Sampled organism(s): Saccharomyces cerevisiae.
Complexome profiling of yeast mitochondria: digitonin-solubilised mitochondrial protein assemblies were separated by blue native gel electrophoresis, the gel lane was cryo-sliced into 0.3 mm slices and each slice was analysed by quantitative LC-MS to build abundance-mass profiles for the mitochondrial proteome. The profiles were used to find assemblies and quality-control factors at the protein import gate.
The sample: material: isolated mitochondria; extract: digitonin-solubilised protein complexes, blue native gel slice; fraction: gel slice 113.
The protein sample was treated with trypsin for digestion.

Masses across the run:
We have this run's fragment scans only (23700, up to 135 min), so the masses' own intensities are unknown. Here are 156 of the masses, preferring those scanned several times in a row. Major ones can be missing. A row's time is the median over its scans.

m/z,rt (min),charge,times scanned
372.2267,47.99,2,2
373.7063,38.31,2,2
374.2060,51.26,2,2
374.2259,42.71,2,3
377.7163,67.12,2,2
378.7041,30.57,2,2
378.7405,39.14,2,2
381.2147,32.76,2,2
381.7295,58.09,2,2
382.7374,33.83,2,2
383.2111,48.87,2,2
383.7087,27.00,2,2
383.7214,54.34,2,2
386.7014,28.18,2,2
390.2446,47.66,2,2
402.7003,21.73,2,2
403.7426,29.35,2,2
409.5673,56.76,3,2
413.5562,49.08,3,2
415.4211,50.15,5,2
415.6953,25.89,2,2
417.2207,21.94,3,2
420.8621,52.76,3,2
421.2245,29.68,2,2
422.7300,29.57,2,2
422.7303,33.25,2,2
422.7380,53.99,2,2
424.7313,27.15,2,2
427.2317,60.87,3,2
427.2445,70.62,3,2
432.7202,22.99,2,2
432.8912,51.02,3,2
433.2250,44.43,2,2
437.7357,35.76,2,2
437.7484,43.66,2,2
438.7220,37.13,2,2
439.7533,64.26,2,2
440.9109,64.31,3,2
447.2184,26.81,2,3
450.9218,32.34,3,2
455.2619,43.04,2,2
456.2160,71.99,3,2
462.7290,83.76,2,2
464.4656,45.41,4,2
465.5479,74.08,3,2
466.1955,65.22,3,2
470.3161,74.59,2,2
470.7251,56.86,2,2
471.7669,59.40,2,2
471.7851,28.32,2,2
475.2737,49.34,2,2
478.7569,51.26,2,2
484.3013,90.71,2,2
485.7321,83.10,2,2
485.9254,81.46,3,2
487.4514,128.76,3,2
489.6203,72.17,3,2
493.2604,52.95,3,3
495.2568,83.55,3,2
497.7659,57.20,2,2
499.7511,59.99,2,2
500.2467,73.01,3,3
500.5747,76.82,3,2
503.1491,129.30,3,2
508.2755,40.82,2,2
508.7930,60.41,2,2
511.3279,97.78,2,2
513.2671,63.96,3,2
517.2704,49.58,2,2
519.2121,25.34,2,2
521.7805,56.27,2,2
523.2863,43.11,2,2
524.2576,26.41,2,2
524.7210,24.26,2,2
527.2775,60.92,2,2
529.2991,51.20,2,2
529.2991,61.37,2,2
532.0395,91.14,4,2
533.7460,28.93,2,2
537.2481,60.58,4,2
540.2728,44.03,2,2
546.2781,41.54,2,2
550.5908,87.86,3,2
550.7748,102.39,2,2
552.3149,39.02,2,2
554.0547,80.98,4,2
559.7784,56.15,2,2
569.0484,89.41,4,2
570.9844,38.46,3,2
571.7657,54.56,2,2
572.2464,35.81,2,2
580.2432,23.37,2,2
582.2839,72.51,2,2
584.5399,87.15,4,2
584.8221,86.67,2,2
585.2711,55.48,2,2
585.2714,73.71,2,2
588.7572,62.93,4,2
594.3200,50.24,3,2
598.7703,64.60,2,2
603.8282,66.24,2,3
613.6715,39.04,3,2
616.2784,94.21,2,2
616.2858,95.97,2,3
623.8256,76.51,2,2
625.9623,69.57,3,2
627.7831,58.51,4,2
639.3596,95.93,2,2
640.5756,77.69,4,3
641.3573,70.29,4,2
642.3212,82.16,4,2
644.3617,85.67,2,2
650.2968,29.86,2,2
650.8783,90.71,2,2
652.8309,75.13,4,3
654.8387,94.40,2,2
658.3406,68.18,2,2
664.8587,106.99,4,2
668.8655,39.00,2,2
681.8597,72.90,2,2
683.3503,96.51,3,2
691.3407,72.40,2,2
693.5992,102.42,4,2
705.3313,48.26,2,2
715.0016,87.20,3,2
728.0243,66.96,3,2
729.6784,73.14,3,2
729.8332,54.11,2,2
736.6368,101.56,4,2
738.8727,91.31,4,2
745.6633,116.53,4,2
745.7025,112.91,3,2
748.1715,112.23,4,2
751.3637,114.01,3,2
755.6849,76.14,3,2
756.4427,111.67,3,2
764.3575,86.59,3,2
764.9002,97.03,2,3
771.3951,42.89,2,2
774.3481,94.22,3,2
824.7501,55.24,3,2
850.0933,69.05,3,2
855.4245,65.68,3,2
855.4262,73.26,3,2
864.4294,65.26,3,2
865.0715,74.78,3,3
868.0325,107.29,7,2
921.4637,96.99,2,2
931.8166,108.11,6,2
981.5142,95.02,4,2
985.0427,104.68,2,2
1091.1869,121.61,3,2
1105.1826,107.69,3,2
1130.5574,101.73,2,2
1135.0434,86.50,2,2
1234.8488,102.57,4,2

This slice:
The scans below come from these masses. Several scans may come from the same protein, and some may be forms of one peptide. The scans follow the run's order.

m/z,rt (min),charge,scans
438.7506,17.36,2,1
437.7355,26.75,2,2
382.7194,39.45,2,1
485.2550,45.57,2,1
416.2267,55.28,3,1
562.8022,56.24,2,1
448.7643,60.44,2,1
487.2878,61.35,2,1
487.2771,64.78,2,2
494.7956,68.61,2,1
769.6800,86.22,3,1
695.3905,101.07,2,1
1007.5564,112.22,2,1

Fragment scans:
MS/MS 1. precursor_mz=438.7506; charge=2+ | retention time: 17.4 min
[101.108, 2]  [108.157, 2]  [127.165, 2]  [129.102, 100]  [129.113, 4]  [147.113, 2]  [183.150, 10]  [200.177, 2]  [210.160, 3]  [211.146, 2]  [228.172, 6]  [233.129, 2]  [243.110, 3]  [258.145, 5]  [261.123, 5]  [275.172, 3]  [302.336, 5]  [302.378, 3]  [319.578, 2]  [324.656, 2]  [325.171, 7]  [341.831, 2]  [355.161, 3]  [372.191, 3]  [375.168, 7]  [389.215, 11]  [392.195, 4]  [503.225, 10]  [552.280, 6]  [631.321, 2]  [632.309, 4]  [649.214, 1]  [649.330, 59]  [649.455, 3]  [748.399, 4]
Ion assignments: 147.113 is y1+ | 275.172 is y2+ | 389.215 is y3+ | 552.280 is y4+ | 649.330 is y5+ | 325.171 is y5++ | 748.399 is y6+ | 228.172 is b2+ | 129.102 is y1-H2O+ | 258.145 is y2-NH3+ | 372.191 is y3-NH3+ | 632.309 is y5-NH3+ | 210.160 is b2-H2O+ | 211.146 is b2-NH3+ | 101.108 is a1+ | 200.177 is a2+ | 233.129 is PY-CO internal | 243.110 is NQ internal | 261.123 is PY internal | 375.168 is PYN internal | 503.225 is PYNQ internal
Candidate: KVPYNQK
Probability correct: 99%

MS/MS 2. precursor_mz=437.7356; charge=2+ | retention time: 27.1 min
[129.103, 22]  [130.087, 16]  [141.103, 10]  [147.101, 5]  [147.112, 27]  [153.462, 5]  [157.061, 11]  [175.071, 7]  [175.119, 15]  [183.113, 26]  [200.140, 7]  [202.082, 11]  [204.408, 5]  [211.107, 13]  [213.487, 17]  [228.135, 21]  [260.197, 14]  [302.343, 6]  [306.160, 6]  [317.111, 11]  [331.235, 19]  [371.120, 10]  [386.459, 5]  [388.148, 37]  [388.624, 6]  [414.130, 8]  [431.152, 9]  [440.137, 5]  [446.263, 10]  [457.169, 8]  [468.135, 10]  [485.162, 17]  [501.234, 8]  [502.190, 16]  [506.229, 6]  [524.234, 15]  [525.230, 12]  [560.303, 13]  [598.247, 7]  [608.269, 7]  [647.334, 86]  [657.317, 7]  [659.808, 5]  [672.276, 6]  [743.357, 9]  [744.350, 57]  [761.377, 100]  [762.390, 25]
Ion assignments: 147.112 is y1+ | 260.197 is y2+ | 331.235 is y3+ | 446.263 is y4+ | 560.303 is y5+ | 647.334 is y6+ | 761.377 is y7+ | 228.135 is b2+ | 129.103 is y1-H2O+ | 130.087 is y1-NH3+ | 743.357 is y7-H2O+ | 744.350 is y7-NH3+ | 211.107 is b2-NH3+ | 598.247 is b6-NH3+ | 200.140 is a2+ | 202.082 is NS internal | 317.111 is SND internal | 388.148 is SNDA internal | 431.152 is NSND internal
Candidate: INSNDAIK
Probability correct: 99%

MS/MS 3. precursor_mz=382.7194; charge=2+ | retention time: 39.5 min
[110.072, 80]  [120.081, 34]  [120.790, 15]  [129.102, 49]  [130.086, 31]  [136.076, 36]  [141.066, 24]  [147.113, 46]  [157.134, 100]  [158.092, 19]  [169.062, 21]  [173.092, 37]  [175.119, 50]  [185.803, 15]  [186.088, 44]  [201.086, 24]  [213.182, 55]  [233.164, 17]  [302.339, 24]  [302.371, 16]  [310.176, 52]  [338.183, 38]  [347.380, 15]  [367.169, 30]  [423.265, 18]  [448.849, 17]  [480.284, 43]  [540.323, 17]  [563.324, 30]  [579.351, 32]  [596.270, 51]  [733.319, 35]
Ion assignments: 147.113 is y1+ | 310.176 is y2+ | 423.265 is y3+ | 480.284 is y4+ | 579.351 is y5+ | 186.088 is b2+ | 129.102 is y1-H2O+ | 130.086 is y1-NH3+ | 169.062 is b2-NH3+ | 158.092 is a2+ | 136.076 is imm Y
Candidate: ANVGLYK
Probability correct: 98%

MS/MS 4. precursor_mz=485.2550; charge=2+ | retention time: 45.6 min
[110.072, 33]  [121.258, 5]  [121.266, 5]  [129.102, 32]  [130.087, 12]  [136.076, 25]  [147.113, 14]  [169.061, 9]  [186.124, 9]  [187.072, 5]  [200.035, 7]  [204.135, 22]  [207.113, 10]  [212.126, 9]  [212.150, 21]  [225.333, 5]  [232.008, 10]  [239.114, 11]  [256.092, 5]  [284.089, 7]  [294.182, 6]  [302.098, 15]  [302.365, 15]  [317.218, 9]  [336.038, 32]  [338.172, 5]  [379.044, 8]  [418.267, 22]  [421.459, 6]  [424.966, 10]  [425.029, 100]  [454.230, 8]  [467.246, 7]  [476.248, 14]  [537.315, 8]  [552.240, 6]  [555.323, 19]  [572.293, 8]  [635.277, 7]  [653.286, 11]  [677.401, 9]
Ion assignments: 147.113 is y1+ | 204.135 is y2+ | 317.218 is y3+ | 418.267 is y4+ | 555.323 is y5+ | 187.072 is b2+ | 302.098 is b3+ | 552.240 is b5+ | 653.286 is b6+ | 129.102 is y1-H2O+ | 130.087 is y1-NH3+ | 186.124 is y2-H2O+ | 537.315 is y5-H2O+ | 169.061 is b2-H2O+ | 284.089 is b3-H2O+ | 635.277 is b6-H2O+ | 476.248 is p-H2O++ | 110.072 is imm H
Candidate: [Formyl]-TGDIHTLGK
Probability correct: 85%

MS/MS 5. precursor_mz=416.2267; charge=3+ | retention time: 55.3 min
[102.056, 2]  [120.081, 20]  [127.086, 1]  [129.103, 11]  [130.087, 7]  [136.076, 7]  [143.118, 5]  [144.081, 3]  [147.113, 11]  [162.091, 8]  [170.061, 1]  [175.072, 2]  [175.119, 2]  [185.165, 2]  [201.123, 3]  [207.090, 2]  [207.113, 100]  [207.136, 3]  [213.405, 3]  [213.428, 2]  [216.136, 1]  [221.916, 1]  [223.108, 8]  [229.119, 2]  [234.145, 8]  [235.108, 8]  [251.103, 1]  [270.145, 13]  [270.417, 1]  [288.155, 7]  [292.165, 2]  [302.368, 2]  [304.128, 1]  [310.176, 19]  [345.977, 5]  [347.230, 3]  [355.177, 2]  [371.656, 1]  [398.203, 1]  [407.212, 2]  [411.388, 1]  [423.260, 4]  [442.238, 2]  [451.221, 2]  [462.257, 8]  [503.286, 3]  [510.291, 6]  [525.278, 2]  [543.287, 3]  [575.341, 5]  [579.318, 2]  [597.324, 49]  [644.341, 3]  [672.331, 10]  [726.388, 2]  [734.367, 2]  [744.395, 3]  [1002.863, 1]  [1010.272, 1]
Ion assignments: 147.113 is y1+ | 234.145 is y2+ | 347.230 is y3+ | 462.257 is y4+ | 575.341 is y5+ | 442.238 is b4+ | 543.287 is b5+ | 672.331 is b6+ | 129.103 is y1-H2O+ | 130.087 is y1-NH3+ | 216.136 is y2-H2O+ | 525.278 is b5-H2O+ | 143.118 is a2+ | 644.341 is a6+ | 102.056 is imm E
Candidate: GLRDTEIDLSK
Probability correct: 99%
Looks chimeric with: SFSSLYK, 2+, precursor 416.22. Ions: 235.108 is b2+ | 310.176 is y2+ | 423.260 is y3+ | 510.291 is y4+ | 597.324 is y5+ | 744.395 is y6+

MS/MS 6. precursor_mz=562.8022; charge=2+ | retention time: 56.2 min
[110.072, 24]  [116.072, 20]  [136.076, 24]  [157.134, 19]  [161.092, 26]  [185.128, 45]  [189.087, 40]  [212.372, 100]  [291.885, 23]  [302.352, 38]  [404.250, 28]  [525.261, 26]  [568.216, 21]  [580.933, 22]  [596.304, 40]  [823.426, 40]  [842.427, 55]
Ion assignments: 525.261 is y4+ | 596.304 is y5+ | 823.426 is y7+ | 189.087 is b2+ | 161.092 is a2+ | 136.076 is imm Y
Candidate: STLNIANTYK
Probability correct: 90%

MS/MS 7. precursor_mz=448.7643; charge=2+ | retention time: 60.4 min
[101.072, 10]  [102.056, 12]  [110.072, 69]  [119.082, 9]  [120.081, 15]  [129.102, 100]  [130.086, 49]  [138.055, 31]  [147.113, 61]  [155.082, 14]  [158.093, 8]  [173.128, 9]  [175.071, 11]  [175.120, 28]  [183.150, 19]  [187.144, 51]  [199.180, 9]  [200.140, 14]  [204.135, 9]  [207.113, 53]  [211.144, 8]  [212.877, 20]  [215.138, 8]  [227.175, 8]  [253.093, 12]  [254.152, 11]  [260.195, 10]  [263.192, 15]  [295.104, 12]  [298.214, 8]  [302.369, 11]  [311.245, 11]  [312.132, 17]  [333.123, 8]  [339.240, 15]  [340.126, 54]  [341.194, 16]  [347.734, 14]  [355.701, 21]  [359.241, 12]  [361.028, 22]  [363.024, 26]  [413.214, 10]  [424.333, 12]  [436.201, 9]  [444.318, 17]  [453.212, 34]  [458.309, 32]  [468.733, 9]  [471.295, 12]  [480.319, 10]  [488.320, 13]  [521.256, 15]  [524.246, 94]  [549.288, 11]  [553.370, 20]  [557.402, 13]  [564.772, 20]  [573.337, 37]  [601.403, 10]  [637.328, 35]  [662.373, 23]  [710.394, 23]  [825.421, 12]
Ion assignments: no assignments
Candidate: unidentified

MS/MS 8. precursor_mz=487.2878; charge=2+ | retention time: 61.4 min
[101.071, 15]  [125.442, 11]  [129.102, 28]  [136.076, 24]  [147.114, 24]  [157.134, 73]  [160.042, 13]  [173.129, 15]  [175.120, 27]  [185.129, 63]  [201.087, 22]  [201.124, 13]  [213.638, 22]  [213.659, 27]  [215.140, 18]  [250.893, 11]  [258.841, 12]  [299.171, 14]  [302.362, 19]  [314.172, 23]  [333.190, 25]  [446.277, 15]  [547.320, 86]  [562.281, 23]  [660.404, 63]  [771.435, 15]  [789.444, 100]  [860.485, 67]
Ion assignments: 175.120 is y1+ | 333.190 is y3+ | 446.277 is y4+ | 547.320 is y5+ | 660.404 is y6+ | 789.444 is y7+ | 860.485 is y8+ | 185.129 is b2+ | 314.172 is b3+ | 771.435 is y7-H2O+ | 157.134 is a2+ | 173.129 is LS-CO internal | 201.087 is AE internal | 201.124 is LS internal | 215.140 is IT internal
Candidate: IAEITLSAR
Probability correct: 99%

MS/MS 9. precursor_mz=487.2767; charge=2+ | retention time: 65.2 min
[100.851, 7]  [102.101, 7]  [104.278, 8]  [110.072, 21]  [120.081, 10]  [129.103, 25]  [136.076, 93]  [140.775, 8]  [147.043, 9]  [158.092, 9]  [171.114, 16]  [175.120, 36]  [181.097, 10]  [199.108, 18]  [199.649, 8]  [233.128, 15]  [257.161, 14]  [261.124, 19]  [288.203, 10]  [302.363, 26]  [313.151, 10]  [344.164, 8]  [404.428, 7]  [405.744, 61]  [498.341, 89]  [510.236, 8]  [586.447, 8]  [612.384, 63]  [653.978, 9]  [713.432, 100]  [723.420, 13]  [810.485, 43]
Ion assignments: 175.120 is y1+ | 288.203 is y2+ | 498.341 is y4+ | 612.384 is y5+ | 713.432 is y6+ | 810.485 is y7+ | 405.744 is y7++ | 261.124 is b2+ | 158.092 is y1-NH3+ | 344.164 is b3-H2O+ | 233.128 is a2+ | 171.114 is PT-CO internal | 181.097 is PT-H2O internal | 199.108 is PT internal | 313.151 is PTN internal | 136.076 is imm Y
Candidate: YPTNPLIR
Probability correct: 99%

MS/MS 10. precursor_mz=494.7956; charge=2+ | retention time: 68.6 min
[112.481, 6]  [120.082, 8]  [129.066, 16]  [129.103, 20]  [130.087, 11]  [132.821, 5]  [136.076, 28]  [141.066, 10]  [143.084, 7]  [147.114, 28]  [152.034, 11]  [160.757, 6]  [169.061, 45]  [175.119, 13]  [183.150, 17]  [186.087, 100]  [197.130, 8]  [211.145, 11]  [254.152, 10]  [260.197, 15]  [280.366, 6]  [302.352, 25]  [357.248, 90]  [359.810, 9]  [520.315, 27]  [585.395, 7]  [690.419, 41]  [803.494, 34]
Ion assignments: 147.114 is y1+ | 260.197 is y2+ | 357.248 is y3+ | 520.315 is y4+ | 690.419 is y6+ | 803.494 is y7+ | 186.087 is b2+ | 129.103 is y1-H2O+ | 130.087 is y1-NH3+ | 169.061 is b2-NH3+ | 183.150 is PI-CO internal | 211.145 is PI internal | 136.076 is imm Y
Candidate: GQIGIYPIK
Probability correct: 99%

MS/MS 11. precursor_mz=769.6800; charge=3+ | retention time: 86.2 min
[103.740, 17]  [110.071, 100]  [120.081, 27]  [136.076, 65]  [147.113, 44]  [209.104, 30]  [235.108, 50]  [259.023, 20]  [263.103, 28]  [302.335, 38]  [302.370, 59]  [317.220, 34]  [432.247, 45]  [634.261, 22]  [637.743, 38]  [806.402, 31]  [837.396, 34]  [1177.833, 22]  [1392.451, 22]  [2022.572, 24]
Ion assignments: no assignments
Candidate: no confident match

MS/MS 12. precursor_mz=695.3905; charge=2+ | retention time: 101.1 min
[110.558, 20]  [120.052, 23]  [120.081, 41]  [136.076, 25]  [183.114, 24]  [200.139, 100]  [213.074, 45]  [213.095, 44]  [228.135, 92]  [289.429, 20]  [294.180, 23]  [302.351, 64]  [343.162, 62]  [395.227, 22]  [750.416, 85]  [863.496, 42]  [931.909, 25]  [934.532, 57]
Ion assignments: 294.180 is y2+ | 395.227 is y3+ | 750.416 is y7+ | 863.496 is y8+ | 934.532 is y9+ | 228.135 is b2+ | 343.162 is b3+ | 200.139 is a2+ | 120.081 is imm F
Candidate: NLDIALGAINTFK
Probability correct: 99%

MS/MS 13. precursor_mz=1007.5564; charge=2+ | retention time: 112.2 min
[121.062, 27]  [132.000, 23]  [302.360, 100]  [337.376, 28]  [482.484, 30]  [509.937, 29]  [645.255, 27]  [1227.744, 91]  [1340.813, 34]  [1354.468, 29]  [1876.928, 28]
Ion assignments: 1227.744 is y13+ | 1340.813 is y14+
Candidate: DGGLEMALGASTLLLGAGVIR
Probability correct: 60%

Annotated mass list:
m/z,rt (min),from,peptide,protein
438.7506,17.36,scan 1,KVPYNQK,SEC61
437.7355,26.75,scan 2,INSNDAIK,SEC63
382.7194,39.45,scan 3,ANVGLYK,VPS13
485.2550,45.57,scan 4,[Formyl]-TGDIHTLGK,SEC63
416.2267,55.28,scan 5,GLRDTEIDLSK,TSC13
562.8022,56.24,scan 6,STLNIANTYK,PCS60
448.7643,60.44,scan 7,unlabelled,-
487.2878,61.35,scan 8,IAEITLSAR,VPS13
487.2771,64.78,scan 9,YPTNPLIR,SEC61
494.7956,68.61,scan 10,GQIGIYPIK,SEC61
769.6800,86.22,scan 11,unlabelled,-
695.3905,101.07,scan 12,NLDIALGAINTFK,SEC63
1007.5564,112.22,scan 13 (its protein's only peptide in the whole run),DGGLEMALGASTLLLGAGVIR (uncertain),"YJR085C, if the peptide is right (rests on one peptide)"

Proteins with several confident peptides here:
- Scans 1, 9 and 10: 3 peptides of Protein transport protein SEC61 (SEC61, P32915). These scans cover residues 26-32, 276-284 and 314-321 of its 480 residues.
- Scans 2, 4 and 12: 3 peptides of Protein translocation protein SEC63 (SEC63, P14906). These scans cover residues 110-117, 345-357 and 386-394 of its 663 residues.
- Scans 3 and 8: 2 peptides of Intermembrane lipid transfer protein VPS13 (VPS13, Q07878). These scans cover residues 1836-1844 and 2544-2550 of its 3144 residues.